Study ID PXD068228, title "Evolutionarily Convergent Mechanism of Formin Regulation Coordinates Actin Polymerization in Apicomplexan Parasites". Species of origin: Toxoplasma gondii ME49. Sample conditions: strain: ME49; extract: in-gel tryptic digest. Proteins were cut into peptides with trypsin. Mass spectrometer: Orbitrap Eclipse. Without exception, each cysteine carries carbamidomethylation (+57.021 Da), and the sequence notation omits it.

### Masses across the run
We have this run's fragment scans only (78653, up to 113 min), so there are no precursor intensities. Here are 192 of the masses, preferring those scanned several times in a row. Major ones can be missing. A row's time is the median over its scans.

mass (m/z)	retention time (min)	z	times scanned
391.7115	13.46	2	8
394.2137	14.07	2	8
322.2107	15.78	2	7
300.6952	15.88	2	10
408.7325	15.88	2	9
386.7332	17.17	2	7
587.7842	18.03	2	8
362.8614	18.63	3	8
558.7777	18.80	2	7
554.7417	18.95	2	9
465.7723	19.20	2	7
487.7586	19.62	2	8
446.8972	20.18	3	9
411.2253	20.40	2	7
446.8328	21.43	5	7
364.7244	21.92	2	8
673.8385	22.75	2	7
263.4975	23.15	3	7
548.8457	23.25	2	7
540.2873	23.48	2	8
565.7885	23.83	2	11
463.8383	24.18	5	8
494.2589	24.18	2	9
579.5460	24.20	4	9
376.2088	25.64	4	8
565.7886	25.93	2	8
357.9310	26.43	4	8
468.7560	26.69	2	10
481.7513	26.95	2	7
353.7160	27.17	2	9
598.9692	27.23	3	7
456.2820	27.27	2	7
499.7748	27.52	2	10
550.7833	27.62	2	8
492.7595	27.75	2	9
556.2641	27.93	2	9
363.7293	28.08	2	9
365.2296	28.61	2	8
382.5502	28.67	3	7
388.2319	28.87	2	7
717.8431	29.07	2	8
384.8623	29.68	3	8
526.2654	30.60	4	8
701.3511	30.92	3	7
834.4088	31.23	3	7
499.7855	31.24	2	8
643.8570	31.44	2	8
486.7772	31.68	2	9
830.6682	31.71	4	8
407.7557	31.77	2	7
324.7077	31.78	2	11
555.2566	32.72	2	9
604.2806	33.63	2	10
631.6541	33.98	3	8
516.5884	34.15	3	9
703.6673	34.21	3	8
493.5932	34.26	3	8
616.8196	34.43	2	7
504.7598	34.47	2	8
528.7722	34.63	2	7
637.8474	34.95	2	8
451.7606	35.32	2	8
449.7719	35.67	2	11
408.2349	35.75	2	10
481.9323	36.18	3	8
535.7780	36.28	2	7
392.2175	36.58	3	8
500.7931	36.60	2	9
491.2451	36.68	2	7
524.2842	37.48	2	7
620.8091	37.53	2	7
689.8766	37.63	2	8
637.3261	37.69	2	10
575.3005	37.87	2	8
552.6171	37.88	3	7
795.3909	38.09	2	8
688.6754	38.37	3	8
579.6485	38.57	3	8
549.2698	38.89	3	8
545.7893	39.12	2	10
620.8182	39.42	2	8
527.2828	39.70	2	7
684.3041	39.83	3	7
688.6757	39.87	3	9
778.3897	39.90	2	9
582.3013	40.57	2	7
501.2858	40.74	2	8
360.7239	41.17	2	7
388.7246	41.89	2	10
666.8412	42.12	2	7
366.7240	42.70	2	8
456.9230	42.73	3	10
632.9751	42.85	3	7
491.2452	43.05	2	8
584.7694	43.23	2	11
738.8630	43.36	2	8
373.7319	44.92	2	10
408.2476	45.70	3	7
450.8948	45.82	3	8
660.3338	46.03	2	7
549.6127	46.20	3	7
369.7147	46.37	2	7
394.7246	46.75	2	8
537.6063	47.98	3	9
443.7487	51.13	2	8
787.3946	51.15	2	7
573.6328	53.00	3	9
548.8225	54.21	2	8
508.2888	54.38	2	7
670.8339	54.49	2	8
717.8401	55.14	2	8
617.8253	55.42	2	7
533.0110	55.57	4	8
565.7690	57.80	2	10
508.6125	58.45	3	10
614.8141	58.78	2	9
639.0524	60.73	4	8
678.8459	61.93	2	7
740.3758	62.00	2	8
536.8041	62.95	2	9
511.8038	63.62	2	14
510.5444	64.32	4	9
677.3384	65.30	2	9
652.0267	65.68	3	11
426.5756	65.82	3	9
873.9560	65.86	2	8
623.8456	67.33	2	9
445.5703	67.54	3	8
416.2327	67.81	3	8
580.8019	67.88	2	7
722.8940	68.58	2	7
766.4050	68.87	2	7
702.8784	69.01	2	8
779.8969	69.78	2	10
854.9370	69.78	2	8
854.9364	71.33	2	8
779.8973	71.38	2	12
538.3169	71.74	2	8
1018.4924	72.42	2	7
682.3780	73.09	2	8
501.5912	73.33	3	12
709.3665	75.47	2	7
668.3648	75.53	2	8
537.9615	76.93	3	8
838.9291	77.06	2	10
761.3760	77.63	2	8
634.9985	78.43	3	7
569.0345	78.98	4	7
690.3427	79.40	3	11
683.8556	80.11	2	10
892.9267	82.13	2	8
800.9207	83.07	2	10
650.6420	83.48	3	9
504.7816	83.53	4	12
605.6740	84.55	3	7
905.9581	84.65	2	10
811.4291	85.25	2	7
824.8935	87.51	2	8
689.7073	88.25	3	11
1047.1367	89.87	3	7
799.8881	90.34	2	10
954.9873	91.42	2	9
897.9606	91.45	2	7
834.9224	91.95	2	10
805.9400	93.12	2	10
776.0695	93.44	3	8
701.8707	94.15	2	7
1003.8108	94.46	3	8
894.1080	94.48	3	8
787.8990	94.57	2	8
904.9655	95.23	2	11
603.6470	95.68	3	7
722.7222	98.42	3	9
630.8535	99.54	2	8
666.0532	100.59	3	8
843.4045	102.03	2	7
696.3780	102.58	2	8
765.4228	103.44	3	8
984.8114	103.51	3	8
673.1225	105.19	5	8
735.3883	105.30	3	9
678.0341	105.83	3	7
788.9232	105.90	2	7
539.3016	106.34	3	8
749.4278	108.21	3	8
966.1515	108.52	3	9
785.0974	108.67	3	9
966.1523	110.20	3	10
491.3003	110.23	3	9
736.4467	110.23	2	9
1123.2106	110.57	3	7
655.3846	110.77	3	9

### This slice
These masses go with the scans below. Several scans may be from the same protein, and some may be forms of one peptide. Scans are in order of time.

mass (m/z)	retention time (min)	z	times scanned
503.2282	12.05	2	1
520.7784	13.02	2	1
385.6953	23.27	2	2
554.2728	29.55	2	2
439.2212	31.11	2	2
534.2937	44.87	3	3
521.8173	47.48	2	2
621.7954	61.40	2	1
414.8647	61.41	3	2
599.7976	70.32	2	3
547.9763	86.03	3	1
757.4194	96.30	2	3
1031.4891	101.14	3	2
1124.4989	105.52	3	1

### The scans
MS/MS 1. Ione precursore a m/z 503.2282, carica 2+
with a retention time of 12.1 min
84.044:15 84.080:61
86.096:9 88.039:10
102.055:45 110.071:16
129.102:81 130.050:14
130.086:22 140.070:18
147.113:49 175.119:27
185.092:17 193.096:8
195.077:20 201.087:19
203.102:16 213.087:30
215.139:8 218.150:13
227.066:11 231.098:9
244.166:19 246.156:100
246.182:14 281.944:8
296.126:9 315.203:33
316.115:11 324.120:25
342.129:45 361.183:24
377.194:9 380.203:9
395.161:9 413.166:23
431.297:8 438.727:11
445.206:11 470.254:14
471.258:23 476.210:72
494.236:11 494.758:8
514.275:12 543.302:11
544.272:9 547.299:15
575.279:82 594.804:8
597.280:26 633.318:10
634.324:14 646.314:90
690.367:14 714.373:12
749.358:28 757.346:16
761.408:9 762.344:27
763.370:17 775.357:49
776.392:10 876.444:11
Explained peaks: y1 at 175.119 | y2 at 246.156 | y3 at 361.183 | y4 at 476.210 | y5 at 575.279 | y6 at 646.314 | y7 at 775.357 | b2 at 231.098 | y7-H2O at 757.346 | b2-H2O at 213.087 | b3-H2O at 342.129 | b4-H2O at 413.166 | a1 at 102.055 | a2 at 203.102 | internal-EA at 201.087 | imm(E-H2O) at 84.044 | imm(D) at 88.039
What it could be:
#1 ETEAVDDAR: 99%
Protein: ATP-binding cassette sub-family E member 1, putative (TGME49_216790, A0A125YMA1)
Looks chimeric with: RGYVASDSKNDPAK, charge 3, m/z 503.26; its peaks: y1 at 147.113 | y2 at 218.150 | y3 at 315.203 | b3 at 377.194 | y5 at 544.272 | b5 at 547.299 | b7 at 749.358

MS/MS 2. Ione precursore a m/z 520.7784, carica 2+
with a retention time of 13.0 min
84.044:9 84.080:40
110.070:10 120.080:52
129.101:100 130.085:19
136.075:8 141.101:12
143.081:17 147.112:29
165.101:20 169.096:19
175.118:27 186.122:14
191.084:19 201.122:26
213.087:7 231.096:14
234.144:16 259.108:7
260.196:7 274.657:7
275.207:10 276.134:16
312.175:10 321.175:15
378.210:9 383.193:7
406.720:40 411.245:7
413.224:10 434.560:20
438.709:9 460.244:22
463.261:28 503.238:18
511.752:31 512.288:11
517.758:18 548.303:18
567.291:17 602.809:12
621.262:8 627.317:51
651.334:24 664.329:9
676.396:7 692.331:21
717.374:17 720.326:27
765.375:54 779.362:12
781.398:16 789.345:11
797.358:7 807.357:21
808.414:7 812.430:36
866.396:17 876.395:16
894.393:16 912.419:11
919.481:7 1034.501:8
Explained peaks: y1 at 175.118 | y2 at 312.175 | y3 at 413.224 | y4 at 512.288 | y5 at 627.317 | y6++ at 378.210 | y7 at 812.430 | y7++ at 406.720 | y8++ at 463.261 | a2 at 201.122 | imm(K-NH3) at 84.080 | imm(H) at 110.070
What it could be:
#1 DLGKDVTHR: 99%
Protein: ATP-binding cassette sub-family E member 1, putative (TGME49_216790, A0A125YMA1)

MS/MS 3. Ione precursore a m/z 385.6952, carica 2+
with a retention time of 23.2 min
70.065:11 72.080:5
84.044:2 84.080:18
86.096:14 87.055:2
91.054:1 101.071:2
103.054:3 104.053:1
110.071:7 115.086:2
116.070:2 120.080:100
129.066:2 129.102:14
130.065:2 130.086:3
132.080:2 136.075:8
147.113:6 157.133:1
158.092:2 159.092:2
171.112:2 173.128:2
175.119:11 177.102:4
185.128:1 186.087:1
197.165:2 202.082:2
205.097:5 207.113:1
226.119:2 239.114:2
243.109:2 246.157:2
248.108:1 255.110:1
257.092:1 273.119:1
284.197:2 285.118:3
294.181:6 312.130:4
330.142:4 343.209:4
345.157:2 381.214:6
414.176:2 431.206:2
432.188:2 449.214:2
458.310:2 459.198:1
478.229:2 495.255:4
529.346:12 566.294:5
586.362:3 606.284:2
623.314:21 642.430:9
Explained peaks: y1 at 147.113 | y2 at 294.181 | y3 at 381.214 | y4 at 495.255 | y5 at 566.294 | y6 at 623.314 | b2 at 205.097 | y1-H2O at 129.102 | y1-NH3 at 130.086 | y4-NH3 at 478.229 | y6-NH3 at 606.284 | b5-H2O at 459.198 | a2 at 177.102 | internal-GA-CO at 101.071 | internal-GA at 129.066 | internal-AN-CO at 158.092 | internal-AN at 186.087 | internal-NS at 202.082 | internal-GAN at 243.109 | internal-ANS-H2O at 255.110 | internal-ANS at 273.119 | internal-GANS at 330.142 | imm(K-NH3) at 84.080 | imm(N) at 87.055 | imm(F) at 120.080
What it could be:
#1 FGANSFK: 99%
Protein: ATP-binding cassette sub-family E member 1, putative (TGME49_216790, A0A125YMA1)

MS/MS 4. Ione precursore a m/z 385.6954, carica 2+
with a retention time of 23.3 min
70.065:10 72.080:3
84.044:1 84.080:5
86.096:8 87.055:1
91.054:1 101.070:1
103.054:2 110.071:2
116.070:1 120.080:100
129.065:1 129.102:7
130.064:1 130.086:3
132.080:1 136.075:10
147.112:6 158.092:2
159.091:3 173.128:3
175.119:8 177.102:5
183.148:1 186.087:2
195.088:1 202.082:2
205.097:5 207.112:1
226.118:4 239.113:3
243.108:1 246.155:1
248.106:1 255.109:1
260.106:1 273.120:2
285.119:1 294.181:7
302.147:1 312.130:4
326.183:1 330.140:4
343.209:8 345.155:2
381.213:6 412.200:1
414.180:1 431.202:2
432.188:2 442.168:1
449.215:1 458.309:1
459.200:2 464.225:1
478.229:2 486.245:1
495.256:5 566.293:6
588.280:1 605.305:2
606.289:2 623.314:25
Same precursor as scan 3 and at about the same time. Shared peaks include that scan's b2, y1, y2, y3, y4, y5 and y6.
Explained peaks: y1 at 147.112 | y2 at 294.181 | y3 at 381.213 | y4 at 495.256 | y5 at 566.293 | y6 at 623.314 | b2 at 205.097 | y1-H2O at 129.102 | y1-NH3 at 130.086 | y4-NH3 at 478.229 | y6-H2O at 605.305 | y6-NH3 at 606.289 | b5-H2O at 459.200 | a2 at 177.102 | internal-GA-CO at 101.070 | internal-GA at 129.065 | internal-AN-CO at 158.092 | internal-AN at 186.087 | internal-NS at 202.082 | internal-GAN at 243.108 | internal-ANS-H2O at 255.109 | internal-ANS at 273.120 | internal-GANS at 330.140 | imm(K-NH3) at 84.080 | imm(N) at 87.055 | imm(F) at 120.080
What it could be:
#1 FGANSFK: 99%
Protein: ATP-binding cassette sub-family E member 1, putative (TGME49_216790, A0A125YMA1)

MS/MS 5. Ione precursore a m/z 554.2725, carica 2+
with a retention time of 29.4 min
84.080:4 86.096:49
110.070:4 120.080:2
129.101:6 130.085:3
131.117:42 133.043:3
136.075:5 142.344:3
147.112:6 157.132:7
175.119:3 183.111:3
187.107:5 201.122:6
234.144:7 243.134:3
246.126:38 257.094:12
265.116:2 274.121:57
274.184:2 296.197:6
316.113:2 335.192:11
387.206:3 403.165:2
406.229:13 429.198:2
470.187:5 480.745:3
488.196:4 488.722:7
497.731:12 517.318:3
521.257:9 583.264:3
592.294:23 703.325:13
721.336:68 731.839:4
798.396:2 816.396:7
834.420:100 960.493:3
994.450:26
Explained peaks: y1 at 147.112 | y2 at 234.144 | y3 at 335.192 | y4 at 406.229 | y5 at 521.257 | y6 at 592.294 | y7 at 721.336 | y8 at 834.420 | y9 at 994.450 | y9++ at 497.731 | b2 at 274.121 | b3 at 387.206 | y1-H2O at 129.101 | y1-NH3 at 130.085 | y7-H2O at 703.325 | y9-H2O++ at 488.722 | a2 at 246.126 | internal-IE at 243.134 | internal-EAD at 316.113 | internal-CIE at 403.165 | internal-IEAD at 429.198 | imm(K-NH3) at 84.080 | imm(L/I) at 86.096 | imm(C(cam)) at 133.043
What it could be:
#1 LCIEADATSK: 99%
Protein: ATP-binding cassette sub-family E member 1, putative (TGME49_216790, A0A125YMA1)

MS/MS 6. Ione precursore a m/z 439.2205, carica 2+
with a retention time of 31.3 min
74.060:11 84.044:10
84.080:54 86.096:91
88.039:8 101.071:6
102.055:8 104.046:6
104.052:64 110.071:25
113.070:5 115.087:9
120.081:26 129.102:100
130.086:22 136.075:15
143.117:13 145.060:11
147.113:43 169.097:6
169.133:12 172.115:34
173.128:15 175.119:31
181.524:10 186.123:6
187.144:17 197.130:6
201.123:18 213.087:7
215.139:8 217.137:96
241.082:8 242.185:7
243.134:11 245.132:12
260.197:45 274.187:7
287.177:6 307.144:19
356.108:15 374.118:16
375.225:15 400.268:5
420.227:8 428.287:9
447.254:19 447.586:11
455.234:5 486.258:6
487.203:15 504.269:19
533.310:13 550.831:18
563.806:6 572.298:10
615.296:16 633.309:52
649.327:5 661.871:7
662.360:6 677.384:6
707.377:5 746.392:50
Explained peaks: y1 at 147.113 | y2 at 260.197 | y3 at 375.225 | y4 at 504.269 | y5 at 633.309 | y6 at 746.392 | b2 at 245.132 | y1-H2O at 129.102 | y1-NH3 at 130.086 | y2-H2O at 242.185 | y4-H2O at 486.258 | y5-H2O at 615.296 | a2 at 217.137 | internal-LE-CO at 215.139 | internal-LE at 243.134 | internal-EED-H2O at 356.108 | internal-EED at 374.118 | internal-LEED at 487.203 | imm(E-H2O) at 84.044 | imm(K-NH3) at 84.080 | imm(L/I) at 86.096 | imm(D) at 88.039 | imm(E) at 102.055 | imm(M) at 104.052
What it could be:
#1 MLEEDLK: 99%
Protein: ATP-binding cassette sub-family E member 1, putative (TGME49_216790, A0A125YMA1)

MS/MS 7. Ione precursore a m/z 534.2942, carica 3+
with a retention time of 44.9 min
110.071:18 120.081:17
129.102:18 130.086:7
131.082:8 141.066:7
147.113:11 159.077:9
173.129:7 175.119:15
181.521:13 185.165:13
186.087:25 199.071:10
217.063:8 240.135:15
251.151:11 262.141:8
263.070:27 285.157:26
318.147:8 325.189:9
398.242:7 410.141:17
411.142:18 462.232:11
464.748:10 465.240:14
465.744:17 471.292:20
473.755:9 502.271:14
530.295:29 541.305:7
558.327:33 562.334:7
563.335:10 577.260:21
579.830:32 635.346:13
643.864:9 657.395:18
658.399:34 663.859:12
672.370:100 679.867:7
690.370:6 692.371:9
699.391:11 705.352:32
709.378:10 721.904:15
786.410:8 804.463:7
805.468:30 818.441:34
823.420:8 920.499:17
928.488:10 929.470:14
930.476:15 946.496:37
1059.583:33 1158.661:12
Explained peaks: y1 at 175.119 | y4 at 462.232 | y5 at 577.260 | y6 at 705.352 | y7 at 818.441 | y8 at 946.496 | y8++ at 473.755 | y9 at 1059.583 | y9++ at 530.295 | y10 at 1158.661 | y10++ at 579.830 | y11++ at 643.864 | y12++ at 672.370 | y13++ at 721.904 | b2 at 159.077 | y8-H2O at 928.488 | y8-NH3 at 929.470 | y8-H2O++ at 464.748 | y8-NH3++ at 465.240 | y11-NH3++ at 635.346 | y12-NH3++ at 663.859 | b2-H2O at 141.066 | b3-H2O at 240.135 | a2 at 131.082 | internal-GQ at 186.087 | internal-VGQ at 285.157 | internal-GQVI at 398.242 | y8-NH3++ isotope at 465.744 | y8-NH3 isotope at 930.476
What it could be:
#1 GTVGQVIQLKDETGR: 99%
Protein: ATP-binding cassette sub-family E member 1, putative (TGME49_216790, A0A125YMA1)
Looks chimeric with: M[Oxidation]DFVSPNLK, charge 2, m/z 533.76; its peaks: y1 at 147.113 | b2 at 263.070 | b3 at 410.141 | y4 at 471.292 | y5 at 558.327 | y6 at 657.395 | y7 at 804.463

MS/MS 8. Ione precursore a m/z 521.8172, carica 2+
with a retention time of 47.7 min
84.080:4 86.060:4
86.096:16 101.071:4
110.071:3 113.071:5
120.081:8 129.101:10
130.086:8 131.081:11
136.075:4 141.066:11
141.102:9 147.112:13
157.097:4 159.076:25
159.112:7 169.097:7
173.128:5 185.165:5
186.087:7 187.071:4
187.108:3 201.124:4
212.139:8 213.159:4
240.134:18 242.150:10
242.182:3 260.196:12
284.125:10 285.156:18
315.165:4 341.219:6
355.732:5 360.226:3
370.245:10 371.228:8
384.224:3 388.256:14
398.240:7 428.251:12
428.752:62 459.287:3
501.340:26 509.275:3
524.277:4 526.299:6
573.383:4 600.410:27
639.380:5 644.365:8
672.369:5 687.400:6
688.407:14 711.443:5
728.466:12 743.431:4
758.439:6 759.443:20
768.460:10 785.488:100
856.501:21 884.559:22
Relative to scan 7, the neutral mass is about 558.24 Da lighter. Recurring here: scan 7's b2. Shifted by that mass: scan 7's y6 to 147.112 (y1 here), y7 to 260.196 (y2 here), y8 to 388.256 (y3 here), y9 to 501.340 (y4 here), y10 to 600.410 (y5 here).
Explained peaks: y1 at 147.112 | y2 at 260.196 | y3 at 388.256 | y4 at 501.340 | y5 at 600.410 | y6 at 728.466 | y7 at 785.488 | y8 at 884.559 | b2 at 159.076 | b4 at 315.165 | y1-H2O at 129.101 | y1-NH3 at 130.086 | y3-H2O at 370.245 | y3-NH3 at 371.228 | y6-NH3 at 711.443 | y7-NH3 at 768.460 | b2-H2O at 141.066 | b3-H2O at 240.134 | b6-H2O at 524.277 | a2 at 131.081 | internal-VG at 157.097 | internal-TV-CO at 173.128 | internal-VI-CO at 185.165 | internal-GQ at 186.087 | internal-TV at 201.124 | internal-VI at 213.159 | internal-IQ at 242.150 | internal-VGQ at 285.156 | internal-QVI at 341.219 | internal-VGQV at 384.224 | internal-GQVI at 398.240 | imm(K-NH3) at 84.080 | imm(L/I) at 86.096 | imm(Q) at 101.071
What it could be:
#1 GTVGQVIQLK: 99%
Protein: ATP-binding cassette sub-family E member 1, putative (TGME49_216790, A0A125YMA1)

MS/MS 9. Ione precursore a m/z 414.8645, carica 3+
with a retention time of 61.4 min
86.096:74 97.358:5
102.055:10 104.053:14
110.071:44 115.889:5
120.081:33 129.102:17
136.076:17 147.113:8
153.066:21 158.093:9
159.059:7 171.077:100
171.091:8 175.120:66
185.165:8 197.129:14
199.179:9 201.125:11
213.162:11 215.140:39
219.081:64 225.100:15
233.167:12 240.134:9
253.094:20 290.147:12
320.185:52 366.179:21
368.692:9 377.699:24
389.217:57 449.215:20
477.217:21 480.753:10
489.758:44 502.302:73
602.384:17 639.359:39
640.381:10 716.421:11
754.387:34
Explained peaks: y1 at 175.120 | y2 at 290.147 | y3 at 389.217 | y4 at 502.302 | y5 at 639.359 | y5++ at 320.185 | y6 at 754.387 | y6++ at 377.699 | y1-NH3 at 158.093 | y6-H2O++ at 368.692 | y8-H2O++ at 489.758 | a2 at 219.081 | internal-LV-CO at 185.165 | internal-LV at 213.162 | internal-DH-CO at 225.100 | internal-DH at 253.094 | internal-LDH at 366.179 | imm(L/I) at 86.096 | imm(E) at 102.055 | imm(M) at 104.053 | imm(H) at 110.071
What it could be:
#1 DMELDHLVDR: 99%
Protein: ATP-binding cassette sub-family E member 1, putative (TGME49_216790, A0A125YMA1)

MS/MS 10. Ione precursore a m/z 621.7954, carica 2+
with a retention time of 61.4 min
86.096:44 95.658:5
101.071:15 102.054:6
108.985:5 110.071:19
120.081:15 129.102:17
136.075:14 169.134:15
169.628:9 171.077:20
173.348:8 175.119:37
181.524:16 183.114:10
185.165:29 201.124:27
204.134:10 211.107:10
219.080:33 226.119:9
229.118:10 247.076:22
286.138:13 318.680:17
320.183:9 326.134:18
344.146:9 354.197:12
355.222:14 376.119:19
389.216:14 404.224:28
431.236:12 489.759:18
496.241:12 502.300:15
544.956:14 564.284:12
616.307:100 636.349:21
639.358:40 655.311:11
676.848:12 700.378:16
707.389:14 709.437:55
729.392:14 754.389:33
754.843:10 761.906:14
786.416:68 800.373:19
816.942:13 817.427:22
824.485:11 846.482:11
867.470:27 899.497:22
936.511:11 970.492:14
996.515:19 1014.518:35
Same neutral mass as scan 9, at another charge and at about the same time. The peaks in common include scan 9's y1, y3, y4, y5, y5++ and y6.
Explained peaks: y1 at 175.119 | y3 at 389.216 | y4 at 502.300 | y5 at 639.358 | y5++ at 320.183 | y6 at 754.389 | y7 at 867.470 | y8 at 996.515 | y9++ at 564.284 | b2 at 247.076 | b3 at 376.119 | y8-H2O++ at 489.759 | a2 at 219.080 | imm(L/I) at 86.096 | imm(E) at 102.054 | imm(H) at 110.071
What it could be:
#1 DMELDHLVDR: 99%
Protein: ATP-binding cassette sub-family E member 1, putative (TGME49_216790, A0A125YMA1)

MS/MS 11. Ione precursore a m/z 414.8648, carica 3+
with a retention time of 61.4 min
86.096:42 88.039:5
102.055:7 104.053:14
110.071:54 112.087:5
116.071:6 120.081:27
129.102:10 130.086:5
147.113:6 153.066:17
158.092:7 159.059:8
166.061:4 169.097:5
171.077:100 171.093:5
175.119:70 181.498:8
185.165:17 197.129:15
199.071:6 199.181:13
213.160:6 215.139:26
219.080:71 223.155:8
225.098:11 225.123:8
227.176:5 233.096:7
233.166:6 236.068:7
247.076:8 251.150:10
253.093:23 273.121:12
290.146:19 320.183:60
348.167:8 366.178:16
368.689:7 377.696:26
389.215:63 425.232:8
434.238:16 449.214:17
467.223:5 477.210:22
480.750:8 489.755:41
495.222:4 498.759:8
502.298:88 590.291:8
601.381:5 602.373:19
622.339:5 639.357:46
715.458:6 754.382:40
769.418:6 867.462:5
The same precursor as scan 9 and at about the same time. Shared peaks include that scan's y1, y2, y3, y4, y5, y5++, y6 and y6++.
Explained peaks: y1 at 175.119 | y2 at 290.146 | y3 at 389.215 | y4 at 502.298 | y5 at 639.357 | y5++ at 320.183 | y6 at 754.382 | y6++ at 377.696 | y7 at 867.462 | y7++ at 434.238 | y8++ at 498.759 | b2 at 247.076 | y1-NH3 at 158.092 | y2-NH3 at 273.121 | y6-H2O++ at 368.689 | y7-H2O++ at 425.232 | y8-H2O++ at 489.755 | a1 at 88.039 | a2 at 219.080 | internal-LV-CO at 185.165 | internal-LV at 213.160 | internal-HL-CO at 223.155 | internal-DH-CO at 225.098 | internal-HL at 251.150 | internal-DH at 253.093 | internal-LDH at 366.178 | internal-ELDH at 495.222 | imm(L/I) at 86.096 | imm(E) at 102.055 | imm(M) at 104.053 | imm(H) at 110.071 | imm(R-NH3) at 112.087
What it could be:
#1 DMELDHLVDR: 99%
Protein: ATP-binding cassette sub-family E member 1, putative (TGME49_216790, A0A125YMA1)

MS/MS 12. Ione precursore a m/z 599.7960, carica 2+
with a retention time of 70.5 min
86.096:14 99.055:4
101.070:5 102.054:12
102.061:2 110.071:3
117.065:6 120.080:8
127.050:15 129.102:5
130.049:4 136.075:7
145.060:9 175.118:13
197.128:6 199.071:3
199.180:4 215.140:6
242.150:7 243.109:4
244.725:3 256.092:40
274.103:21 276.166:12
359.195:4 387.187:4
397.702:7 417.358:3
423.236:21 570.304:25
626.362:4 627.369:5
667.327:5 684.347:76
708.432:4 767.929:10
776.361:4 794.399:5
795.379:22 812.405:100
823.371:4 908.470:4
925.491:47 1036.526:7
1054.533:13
Explained peaks: y1 at 175.118 | y2 at 276.166 | y3 at 423.236 | y4 at 570.304 | y5 at 684.347 | y6 at 812.405 | y7 at 925.491 | y8 at 1054.533 | b2 at 145.060 | b3 at 274.103 | b4 at 387.187 | b7 at 776.361 | y5-NH3 at 667.327 | y6-H2O at 794.399 | y6-NH3 at 795.379 | y6-H2O++ at 397.702 | y7-NH3 at 908.470 | y8-H2O at 1036.526 | b2-H2O at 127.050 | b3-H2O at 256.092 | a2 at 117.065 | a4 at 359.195 | internal-LQ at 242.150 | internal-QN at 243.109 | imm(L/I) at 86.096 | imm(Q) at 101.070 | imm(E) at 102.054 | imm(F) at 120.080
What it could be:
#1 GSELQNFFTR: 99%
Protein: ATP-binding cassette sub-family E member 1, putative (TGME49_216790, A0A125YMA1)

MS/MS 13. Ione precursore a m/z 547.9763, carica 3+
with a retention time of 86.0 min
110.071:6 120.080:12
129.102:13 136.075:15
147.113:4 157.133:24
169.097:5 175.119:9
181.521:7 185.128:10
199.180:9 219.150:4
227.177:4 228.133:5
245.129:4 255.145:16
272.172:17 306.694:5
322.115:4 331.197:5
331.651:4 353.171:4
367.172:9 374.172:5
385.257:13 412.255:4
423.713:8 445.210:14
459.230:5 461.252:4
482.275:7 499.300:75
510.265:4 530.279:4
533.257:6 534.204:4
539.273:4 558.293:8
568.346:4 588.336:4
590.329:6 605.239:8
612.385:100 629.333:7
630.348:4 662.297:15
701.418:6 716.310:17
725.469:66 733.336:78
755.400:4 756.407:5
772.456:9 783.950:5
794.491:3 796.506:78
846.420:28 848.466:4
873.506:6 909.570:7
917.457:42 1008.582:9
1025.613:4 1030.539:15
Explained peaks: y1 at 175.119 | y2 at 272.172 | y3 at 385.257 | y4 at 499.300 | y5 at 612.385 | y5++ at 306.694 | y6 at 725.469 | y7 at 796.506 | b4 at 533.257 | b5 at 662.297 | b5++ at 331.651 | b6 at 733.336 | b6++ at 367.172 | b7 at 846.420 | b7++ at 423.713 | b8 at 917.457 | b8++ at 459.230 | b9 at 1030.539 | b11++ at 629.333 | y2-NH3 at 255.145 | y4-NH3 at 482.275 | b6-NH3 at 716.310 | internal-AI-CO at 157.133 | internal-AI at 185.128 | internal-II-CO at 199.180 | internal-II at 227.177 | internal-IN at 228.133 | internal-PF at 245.129 | internal-PFE at 374.172 | internal-AIIN at 412.255 | internal-PFEA at 445.210 | internal-CPFE at 534.204 | internal-PFEAI at 558.293 | imm(F) at 120.080
What it could be:
#1 KCPFEAIAIINLPR: 99%
Protein: ATP-binding cassette sub-family E member 1, putative (TGME49_216790, A0A125YMA1)

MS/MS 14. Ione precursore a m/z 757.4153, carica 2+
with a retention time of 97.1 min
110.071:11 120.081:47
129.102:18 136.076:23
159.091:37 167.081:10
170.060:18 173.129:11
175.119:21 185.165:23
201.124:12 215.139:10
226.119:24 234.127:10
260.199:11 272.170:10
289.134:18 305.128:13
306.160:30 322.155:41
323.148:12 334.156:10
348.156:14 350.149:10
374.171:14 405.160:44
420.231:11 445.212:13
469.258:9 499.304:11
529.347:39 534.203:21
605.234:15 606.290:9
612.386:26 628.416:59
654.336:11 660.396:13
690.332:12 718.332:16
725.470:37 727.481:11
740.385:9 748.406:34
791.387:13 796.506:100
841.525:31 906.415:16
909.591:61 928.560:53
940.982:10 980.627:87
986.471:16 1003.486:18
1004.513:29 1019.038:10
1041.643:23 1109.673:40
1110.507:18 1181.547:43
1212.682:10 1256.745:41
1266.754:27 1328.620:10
Relative to scan 13, this peptide measures about 128.09 Da lighter. Recurring here: that scan's y1, y2, y4, y5, y6 and y7. Shifted by that mass: scan 13's b4 to 405.160 (b3 here), b5 to 534.203 (b4 here), b6 to 605.234 (b5 here), b7 to 718.332 (b6 here).
Explained peaks: y1 at 175.119 | y2 at 272.170 | y4 at 499.304 | y5 at 612.386 | y6 at 725.470 | y7 at 796.506 | y8 at 909.591 | y9 at 980.627 | y10 at 1109.673 | y11 at 1256.745 | b3 at 405.160 | b4 at 534.203 | b5 at 605.234 | b6 at 718.332 | a6 at 690.332 | precursor-H2O++ at 748.406 | internal-FEA at 348.156 | internal-PFE at 374.171 | internal-PFEA at 445.212 | imm(F) at 120.081
What it could be:
#1 CPFEAIAIINLPR: 99%
Protein: ATP-binding cassette sub-family E member 1, putative (TGME49_216790, A0A125YMA1)
Looks chimeric with: WYAFIHGQPQISNVVAVALR, charge 3, m/z 757.08; its peaks: b2 at 350.149 | y5 at 529.347 | y6 at 628.416 | y7 at 727.481 | y8 at 841.525 | y9 at 928.560 | b8 at 1003.486 | y10 at 1041.643 | y12 at 1266.754

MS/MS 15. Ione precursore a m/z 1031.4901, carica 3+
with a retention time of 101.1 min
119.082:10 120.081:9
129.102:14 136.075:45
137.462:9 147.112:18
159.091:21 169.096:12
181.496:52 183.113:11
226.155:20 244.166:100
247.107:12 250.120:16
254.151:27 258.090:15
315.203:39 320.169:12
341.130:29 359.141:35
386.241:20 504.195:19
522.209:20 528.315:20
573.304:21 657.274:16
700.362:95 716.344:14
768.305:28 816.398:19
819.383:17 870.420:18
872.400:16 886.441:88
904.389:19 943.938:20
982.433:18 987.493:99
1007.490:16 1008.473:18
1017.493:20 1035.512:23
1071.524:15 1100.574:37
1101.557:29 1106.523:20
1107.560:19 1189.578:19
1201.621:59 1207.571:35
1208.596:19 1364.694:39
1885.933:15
Explained peaks: y1 at 147.112 | y2 at 244.166 | y3 at 315.203 | y4 at 386.241 | y6 at 528.315 | y8 at 700.362 | y9 at 886.441 | y10 at 987.493 | y11 at 1100.574 | y12 at 1201.621 | y13 at 1364.694 | b10 at 1035.512 | b11 at 1106.523 | b12 at 1207.571 | y1-H2O at 129.102 | y2-H2O at 226.155 | b2-H2O at 183.113 | b3-H2O at 254.151 | b6-H2O at 573.304 | b10-H2O at 1017.493 | b12-H2O at 1189.578 | internal-AP at 169.096 | internal-PC at 258.090 | internal-TPC-H2O at 341.130 | internal-TPC at 359.141 | imm(F) at 120.081 | imm(Y) at 136.075 | imm(W) at 159.091
What it could be:
#1 VTAFATSDELATPCTYYTLTWGDAAAAPK: 99%
Protein: EF-1 guanine nucleotide exchange domain-containing protein (TGME49_219140, A0A125YHV2)

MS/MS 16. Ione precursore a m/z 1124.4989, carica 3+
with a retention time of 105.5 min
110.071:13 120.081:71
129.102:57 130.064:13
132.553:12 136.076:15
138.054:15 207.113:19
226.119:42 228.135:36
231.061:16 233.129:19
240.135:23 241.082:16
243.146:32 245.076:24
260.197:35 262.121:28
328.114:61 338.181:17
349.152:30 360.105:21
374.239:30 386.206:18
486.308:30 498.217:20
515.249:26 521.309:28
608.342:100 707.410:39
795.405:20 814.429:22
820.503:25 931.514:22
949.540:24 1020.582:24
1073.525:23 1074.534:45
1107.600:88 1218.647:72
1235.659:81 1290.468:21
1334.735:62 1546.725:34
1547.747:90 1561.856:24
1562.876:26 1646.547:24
Explained peaks: y2 at 260.197 | y3 at 374.239 | y4 at 521.309 | y5 at 608.342 | y6 at 707.410 | y7 at 820.503 | y8 at 949.540 | y9 at 1020.582 | y10 at 1107.600 | y11 at 1235.659 | y12 at 1334.735 | y15 at 1561.856 | b3 at 386.206 | b4 at 515.249 | b11 at 1290.468 | y8-H2O at 931.514 | y11-NH3 at 1218.647 | b2-NH3 at 240.135 | b2-H2O++ at 120.081 | b4-NH3 at 498.217 | b14-NH3 at 1646.547 | internal-VQ at 228.135 | internal-DD at 231.061 | internal-NK at 243.146 | internal-DE at 245.076 | internal-FN at 262.121 | internal-SFN at 349.152 | internal-DDE at 360.105
What it could be:
#1 QKEEADDEDDDEEDFGGLVQSAEIVSFNKL: 99%
Protein: EF-1 guanine nucleotide exchange domain-containing protein (TGME49_219140, A0A125YHV2)

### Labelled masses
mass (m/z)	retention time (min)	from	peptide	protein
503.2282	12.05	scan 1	ETEAVDDAR	ATP-binding cassette sub-family E member 1, putative (A0A125YMA1)
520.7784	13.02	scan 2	DLGKDVTHR	ATP-binding cassette sub-family E member 1, putative (A0A125YMA1)
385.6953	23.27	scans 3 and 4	FGANSFK	ATP-binding cassette sub-family E member 1, putative (A0A125YMA1)
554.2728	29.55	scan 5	LCIEADATSK	ATP-binding cassette sub-family E member 1, putative (A0A125YMA1)
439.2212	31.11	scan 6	MLEEDLK	ATP-binding cassette sub-family E member 1, putative (A0A125YMA1)
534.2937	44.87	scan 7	GTVGQVIQLKDETGR	ATP-binding cassette sub-family E member 1, putative (A0A125YMA1)
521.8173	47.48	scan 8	GTVGQVIQLK	ATP-binding cassette sub-family E member 1, putative (A0A125YMA1)
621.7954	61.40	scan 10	DMELDHLVDR	ATP-binding cassette sub-family E member 1, putative (A0A125YMA1)
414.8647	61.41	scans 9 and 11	DMELDHLVDR	ATP-binding cassette sub-family E member 1, putative (A0A125YMA1)
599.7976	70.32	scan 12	GSELQNFFTR	ATP-binding cassette sub-family E member 1, putative (A0A125YMA1)
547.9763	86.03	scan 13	KCPFEAIAIINLPR	ATP-binding cassette sub-family E member 1, putative (A0A125YMA1)
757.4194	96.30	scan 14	CPFEAIAIINLPR	ATP-binding cassette sub-family E member 1, putative (A0A125YMA1)
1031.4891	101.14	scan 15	VTAFATSDELATPCTYYTLTWGDAAAAPK	EF-1 guanine nucleotide exchange domain-containing protein (A0A125YHV2)
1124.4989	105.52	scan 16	QKEEADDEDDDEEDFGGLVQSAEIVSFNKL	EF-1 guanine nucleotide exchange domain-containing protein (A0A125YHV2)

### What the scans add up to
- Scans 1, 2, 3, 4, 5, 6, 7, 8, 9, 10, 11, 12, 13 and 14: 11 peptides of ATP-binding cassette sub-family E member 1, putative (TGME49_216790, A0A125YMA1). These scans cover residues 8-16, 48-57, 75-104, 160-176, 193-207 and 214-223 of its 613 residues.
- Scans 15 and 16: 2 peptides of EF-1 guanine nucleotide exchange domain-containing protein (TGME49_219140, A0A125YHV2). These scans cover residues 2-30 and 158-187 of its 187 residues.